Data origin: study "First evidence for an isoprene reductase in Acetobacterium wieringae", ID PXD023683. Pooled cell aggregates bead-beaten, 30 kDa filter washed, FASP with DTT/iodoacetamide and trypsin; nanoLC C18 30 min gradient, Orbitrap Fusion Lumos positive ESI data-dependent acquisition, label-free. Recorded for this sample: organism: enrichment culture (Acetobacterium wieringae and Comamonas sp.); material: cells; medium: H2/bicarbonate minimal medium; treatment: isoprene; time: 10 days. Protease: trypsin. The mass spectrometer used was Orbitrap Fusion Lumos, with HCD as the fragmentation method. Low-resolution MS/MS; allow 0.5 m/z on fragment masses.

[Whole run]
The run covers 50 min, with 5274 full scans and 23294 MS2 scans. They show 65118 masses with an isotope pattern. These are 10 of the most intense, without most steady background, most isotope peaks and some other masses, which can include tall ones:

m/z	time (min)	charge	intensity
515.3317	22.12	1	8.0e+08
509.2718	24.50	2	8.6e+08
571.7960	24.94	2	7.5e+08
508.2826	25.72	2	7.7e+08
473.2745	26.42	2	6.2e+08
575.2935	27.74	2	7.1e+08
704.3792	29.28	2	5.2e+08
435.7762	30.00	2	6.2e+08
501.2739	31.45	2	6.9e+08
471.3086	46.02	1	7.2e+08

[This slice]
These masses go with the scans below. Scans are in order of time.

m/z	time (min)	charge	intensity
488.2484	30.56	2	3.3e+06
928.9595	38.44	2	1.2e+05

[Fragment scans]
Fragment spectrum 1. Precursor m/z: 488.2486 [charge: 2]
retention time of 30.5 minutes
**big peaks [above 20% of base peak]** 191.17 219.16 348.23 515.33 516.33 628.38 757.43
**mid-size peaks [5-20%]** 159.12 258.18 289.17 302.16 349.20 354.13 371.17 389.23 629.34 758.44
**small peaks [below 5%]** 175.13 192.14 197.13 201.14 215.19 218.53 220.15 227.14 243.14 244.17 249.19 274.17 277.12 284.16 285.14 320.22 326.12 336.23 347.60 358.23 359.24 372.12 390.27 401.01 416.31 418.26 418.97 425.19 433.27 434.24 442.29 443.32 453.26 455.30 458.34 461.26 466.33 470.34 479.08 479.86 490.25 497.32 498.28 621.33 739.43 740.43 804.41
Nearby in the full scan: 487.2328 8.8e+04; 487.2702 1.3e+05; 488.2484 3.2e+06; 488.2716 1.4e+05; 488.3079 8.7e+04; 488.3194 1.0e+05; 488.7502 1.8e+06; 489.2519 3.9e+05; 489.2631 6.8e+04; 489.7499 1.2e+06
Best hit: AFEIPEGGR
Match probability: 99%
Explained peaks:
- 515.33: y5
- 757.43: y7
- 219.16: b2
- 191.17: a2
- 348.23: b3
- 516.33: y5 iso1
- 628.38: y6
- 758.44: y7 iso1
- 258.18: y5 2+
- 629.34: y6 iso1
- 289.17: y3
- 498.28: y5-NH3
- 215.19: y2-NH3
- 739.43: y7-H2O
- 418.26: y4

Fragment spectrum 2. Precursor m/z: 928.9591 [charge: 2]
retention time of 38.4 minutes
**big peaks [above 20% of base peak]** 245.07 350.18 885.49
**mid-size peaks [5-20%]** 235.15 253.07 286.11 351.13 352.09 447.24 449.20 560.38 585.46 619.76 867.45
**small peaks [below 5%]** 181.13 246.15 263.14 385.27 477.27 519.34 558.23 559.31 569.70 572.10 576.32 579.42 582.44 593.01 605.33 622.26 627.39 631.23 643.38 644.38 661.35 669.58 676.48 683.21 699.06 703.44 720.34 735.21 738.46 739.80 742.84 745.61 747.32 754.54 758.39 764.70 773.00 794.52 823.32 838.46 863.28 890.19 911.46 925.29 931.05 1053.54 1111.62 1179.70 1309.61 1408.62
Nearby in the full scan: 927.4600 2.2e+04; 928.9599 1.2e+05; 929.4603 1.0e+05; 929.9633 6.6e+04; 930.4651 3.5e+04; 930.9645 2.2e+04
Best hit: VISFIESNYQGAVVPM[+15.9949]S
Match probability: 99%
Explained peaks:
- 350.18: y3
- 351.13: y3 iso1
- 253.07: y2
- 447.24: b4
- 449.20: y4
- 560.38: b5
- 235.15: y2-H2O
- 1053.54: b9
- 676.48: y7
- 661.35: a6
- 758.39: b7-H2O
- 1408.62: b13
- 1309.61: b12

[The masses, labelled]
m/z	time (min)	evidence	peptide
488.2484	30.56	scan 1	AFEIPEGGR
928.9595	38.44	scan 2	VISFIESNYQGAVVPM[+15.9949]S